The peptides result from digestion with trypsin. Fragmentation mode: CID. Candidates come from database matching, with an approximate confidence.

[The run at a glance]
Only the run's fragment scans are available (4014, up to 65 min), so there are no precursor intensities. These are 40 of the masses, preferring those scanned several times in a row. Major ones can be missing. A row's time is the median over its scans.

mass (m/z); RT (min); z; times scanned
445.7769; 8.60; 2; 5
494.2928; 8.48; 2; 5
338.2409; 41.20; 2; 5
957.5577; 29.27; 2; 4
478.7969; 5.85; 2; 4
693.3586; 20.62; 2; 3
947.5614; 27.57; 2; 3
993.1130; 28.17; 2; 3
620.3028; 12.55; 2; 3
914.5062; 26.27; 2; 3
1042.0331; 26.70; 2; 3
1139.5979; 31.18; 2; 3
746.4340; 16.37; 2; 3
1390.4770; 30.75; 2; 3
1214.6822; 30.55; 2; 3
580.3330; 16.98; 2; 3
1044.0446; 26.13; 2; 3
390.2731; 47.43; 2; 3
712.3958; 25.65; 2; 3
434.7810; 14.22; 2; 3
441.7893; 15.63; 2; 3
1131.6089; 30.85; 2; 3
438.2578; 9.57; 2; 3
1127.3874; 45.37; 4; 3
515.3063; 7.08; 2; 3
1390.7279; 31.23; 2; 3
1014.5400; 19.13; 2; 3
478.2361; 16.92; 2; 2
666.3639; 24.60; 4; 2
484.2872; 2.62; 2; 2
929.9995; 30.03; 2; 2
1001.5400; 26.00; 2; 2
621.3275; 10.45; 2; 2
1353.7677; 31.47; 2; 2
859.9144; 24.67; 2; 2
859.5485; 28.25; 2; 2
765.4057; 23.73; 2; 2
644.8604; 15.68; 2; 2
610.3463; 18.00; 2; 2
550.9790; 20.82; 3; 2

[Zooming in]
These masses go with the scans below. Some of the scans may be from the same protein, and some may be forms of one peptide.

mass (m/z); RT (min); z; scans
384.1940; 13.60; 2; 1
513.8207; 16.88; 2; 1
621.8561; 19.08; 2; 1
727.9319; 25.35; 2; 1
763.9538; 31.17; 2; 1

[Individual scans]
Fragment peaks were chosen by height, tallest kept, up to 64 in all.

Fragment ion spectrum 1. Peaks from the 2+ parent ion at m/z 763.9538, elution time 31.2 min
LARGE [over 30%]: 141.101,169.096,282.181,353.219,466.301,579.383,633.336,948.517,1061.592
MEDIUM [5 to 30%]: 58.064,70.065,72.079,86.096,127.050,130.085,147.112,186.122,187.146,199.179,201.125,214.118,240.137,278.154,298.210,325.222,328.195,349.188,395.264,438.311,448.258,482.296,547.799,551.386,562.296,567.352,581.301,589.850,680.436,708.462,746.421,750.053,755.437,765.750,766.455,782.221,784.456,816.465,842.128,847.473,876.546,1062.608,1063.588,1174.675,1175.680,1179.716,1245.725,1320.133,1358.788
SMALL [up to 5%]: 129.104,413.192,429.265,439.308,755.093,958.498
Likeliest peptide: PALALITTIANVAMK
Certainty: secure
Not ruled out: none in contention
Fragment ions:
b(4) 353.219
b(5) 466.301
y(9) 948.517
b(6) 579.383
b(2) 169.096
b(3) 282.181
y(10) 1061.592
a(2) 141.101
y(6) 633.336
y(7) 746.421
imm. L/I 86.096
b(11)-NH3 1062.608
y(8) 847.473
imm. P 70.065
y(3) 349.188
y(11) iso1 1175.680
b(7) 680.436
y(11) 1174.675
y(2) 278.154
precursor-NH3++ 755.437
y(12) 1245.725
int LAL 298.210
a(6) 551.386
y(5) 562.296
a(4) 325.222
y(1)-NH3 130.085
y(4) 448.258
b(9)-H2O 876.546
int NV 214.118
int NV-CO 186.122
y(1) 147.112
y(13) 1358.788
imm. V 72.079
y(1)-H2O 129.104

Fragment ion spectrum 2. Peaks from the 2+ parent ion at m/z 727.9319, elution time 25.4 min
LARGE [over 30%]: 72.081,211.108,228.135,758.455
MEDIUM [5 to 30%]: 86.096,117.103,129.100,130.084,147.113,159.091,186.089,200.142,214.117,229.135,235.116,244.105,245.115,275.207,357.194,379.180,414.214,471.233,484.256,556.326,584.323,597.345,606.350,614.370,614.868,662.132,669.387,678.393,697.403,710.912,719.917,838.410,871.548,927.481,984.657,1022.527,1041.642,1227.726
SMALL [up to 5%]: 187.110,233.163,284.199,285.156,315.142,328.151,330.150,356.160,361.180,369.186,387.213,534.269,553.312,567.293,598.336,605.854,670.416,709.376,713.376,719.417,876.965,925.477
Likeliest peptide: VQWGIIPSWIKK
Certainty: secure
Not ruled out: none in contention
Fragment ions:
b(2) 228.135
imm. V 72.081
y(6) 758.455
b(2)-NH3 211.108
y(10) 1227.726
imm. L/I 86.096
y(10)++ 614.370
b(6) 697.403
imm. W 159.091
b(4) 471.233
y(9) 1041.642
b(5) 584.323
y(7) 871.548
a(2) 200.142
int WGI 357.194
a(5) 556.326
b(3) 414.214
y(2) 275.207
y(11)++ 678.393
y(1) 147.113
precursor-NH3++ iso1 719.917
int IPSW 484.256
y(11)-H2O++ 669.387
y(10)-NH3++ iso1 606.350
precursor-NH3++ 719.417
int GII 284.199
b(5)-NH3 567.293
y(10)-NH3++ 605.854

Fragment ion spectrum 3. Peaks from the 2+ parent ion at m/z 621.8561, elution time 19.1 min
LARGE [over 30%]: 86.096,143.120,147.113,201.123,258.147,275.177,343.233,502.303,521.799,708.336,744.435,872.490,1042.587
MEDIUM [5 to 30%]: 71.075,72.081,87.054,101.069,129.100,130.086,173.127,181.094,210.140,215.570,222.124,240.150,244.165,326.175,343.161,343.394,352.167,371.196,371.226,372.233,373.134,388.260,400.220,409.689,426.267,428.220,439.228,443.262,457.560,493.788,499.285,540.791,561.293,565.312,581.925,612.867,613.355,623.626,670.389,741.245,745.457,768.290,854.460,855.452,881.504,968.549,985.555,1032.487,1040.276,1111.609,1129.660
Likeliest peptide: LSGLQELNIQK
Certainty: secure
Not ruled out: none in contention
Fragment ions:
y(1) 147.113
imm. L/I 86.096
a(4) 343.233
b(3) 258.147
y(7) 872.490
y(9) 1042.587
y(4) 502.303
b(2) 201.123
y(6) 744.435
y(2) 275.177
y(9)++ 521.799
y(3) 388.260
b(9) 968.549
int LQE 371.196
a(2) 173.127
b(5) 499.285
imm. Q 101.069
b(8) 855.452
b(4) 371.226
y(1)-NH3 130.086
y(8) 985.555
y(10)-H2O 1111.609
y(10)++ 565.312
y(7)-H2O 854.460
imm. N 87.054

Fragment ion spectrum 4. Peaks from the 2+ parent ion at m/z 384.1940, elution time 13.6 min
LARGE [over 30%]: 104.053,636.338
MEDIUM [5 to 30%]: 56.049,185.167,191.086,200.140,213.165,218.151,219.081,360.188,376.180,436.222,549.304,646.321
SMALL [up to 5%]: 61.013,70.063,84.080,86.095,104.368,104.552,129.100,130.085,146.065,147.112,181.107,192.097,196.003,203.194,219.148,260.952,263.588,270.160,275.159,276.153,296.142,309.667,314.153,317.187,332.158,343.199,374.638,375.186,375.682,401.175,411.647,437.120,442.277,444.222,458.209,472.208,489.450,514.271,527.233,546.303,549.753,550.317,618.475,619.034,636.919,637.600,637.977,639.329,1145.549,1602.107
Likeliest peptide: MSLSMAK
Certainty: probable
Not ruled out: none in contention
Fragment ions:
imm. M 104.053
y(6) 636.338
b(2) 219.081
y(5) 549.304
a(2) 191.086
y(4) 436.222
y(2)-H2O 200.140
y(2) 218.151
y(6)-H2O++ 309.667
imm. L/I 86.095
b(3)-H2O 314.153
precursor-H2O++ 375.186
b(3) 332.158
y(5)++ 275.159
y(1)-NH3 130.085
y(1) 147.112
precursor-NH3++ 375.682
imm. K-NH3 84.080

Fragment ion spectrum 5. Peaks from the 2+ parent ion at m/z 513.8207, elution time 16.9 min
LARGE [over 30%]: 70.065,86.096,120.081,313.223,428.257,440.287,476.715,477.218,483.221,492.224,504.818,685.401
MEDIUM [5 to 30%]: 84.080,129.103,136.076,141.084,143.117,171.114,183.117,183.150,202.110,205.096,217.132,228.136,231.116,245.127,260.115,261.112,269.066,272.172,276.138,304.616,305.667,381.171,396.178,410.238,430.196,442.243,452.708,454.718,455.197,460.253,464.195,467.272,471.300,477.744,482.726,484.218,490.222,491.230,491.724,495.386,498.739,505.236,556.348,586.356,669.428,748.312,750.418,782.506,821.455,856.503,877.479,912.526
Likeliest peptide: FPLLKPSPK
Certainty: favoured
Not ruled out: none in contention
Fragment ions:
y(8)++ 440.287
imm. L/I 86.096
imm. F 120.081
imm. P 70.065
precursor-H2O++ 504.818
y(4) 428.257
y(7) 782.506
a(2) 217.132
y(1)-H2O 129.103
b(2) 245.127
y(4)-H2O 410.238
y(5) 556.348
y(6) 669.428
imm. K-NH3 84.080
b(4) 471.300

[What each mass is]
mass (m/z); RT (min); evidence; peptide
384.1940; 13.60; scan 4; MSLSMAK
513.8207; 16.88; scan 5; FPLLKPSPK (uncertain)
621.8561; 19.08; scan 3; LSGLQELNIQK
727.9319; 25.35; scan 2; VQWGIIPSWIKK
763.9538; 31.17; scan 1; PALALITTIANVAMK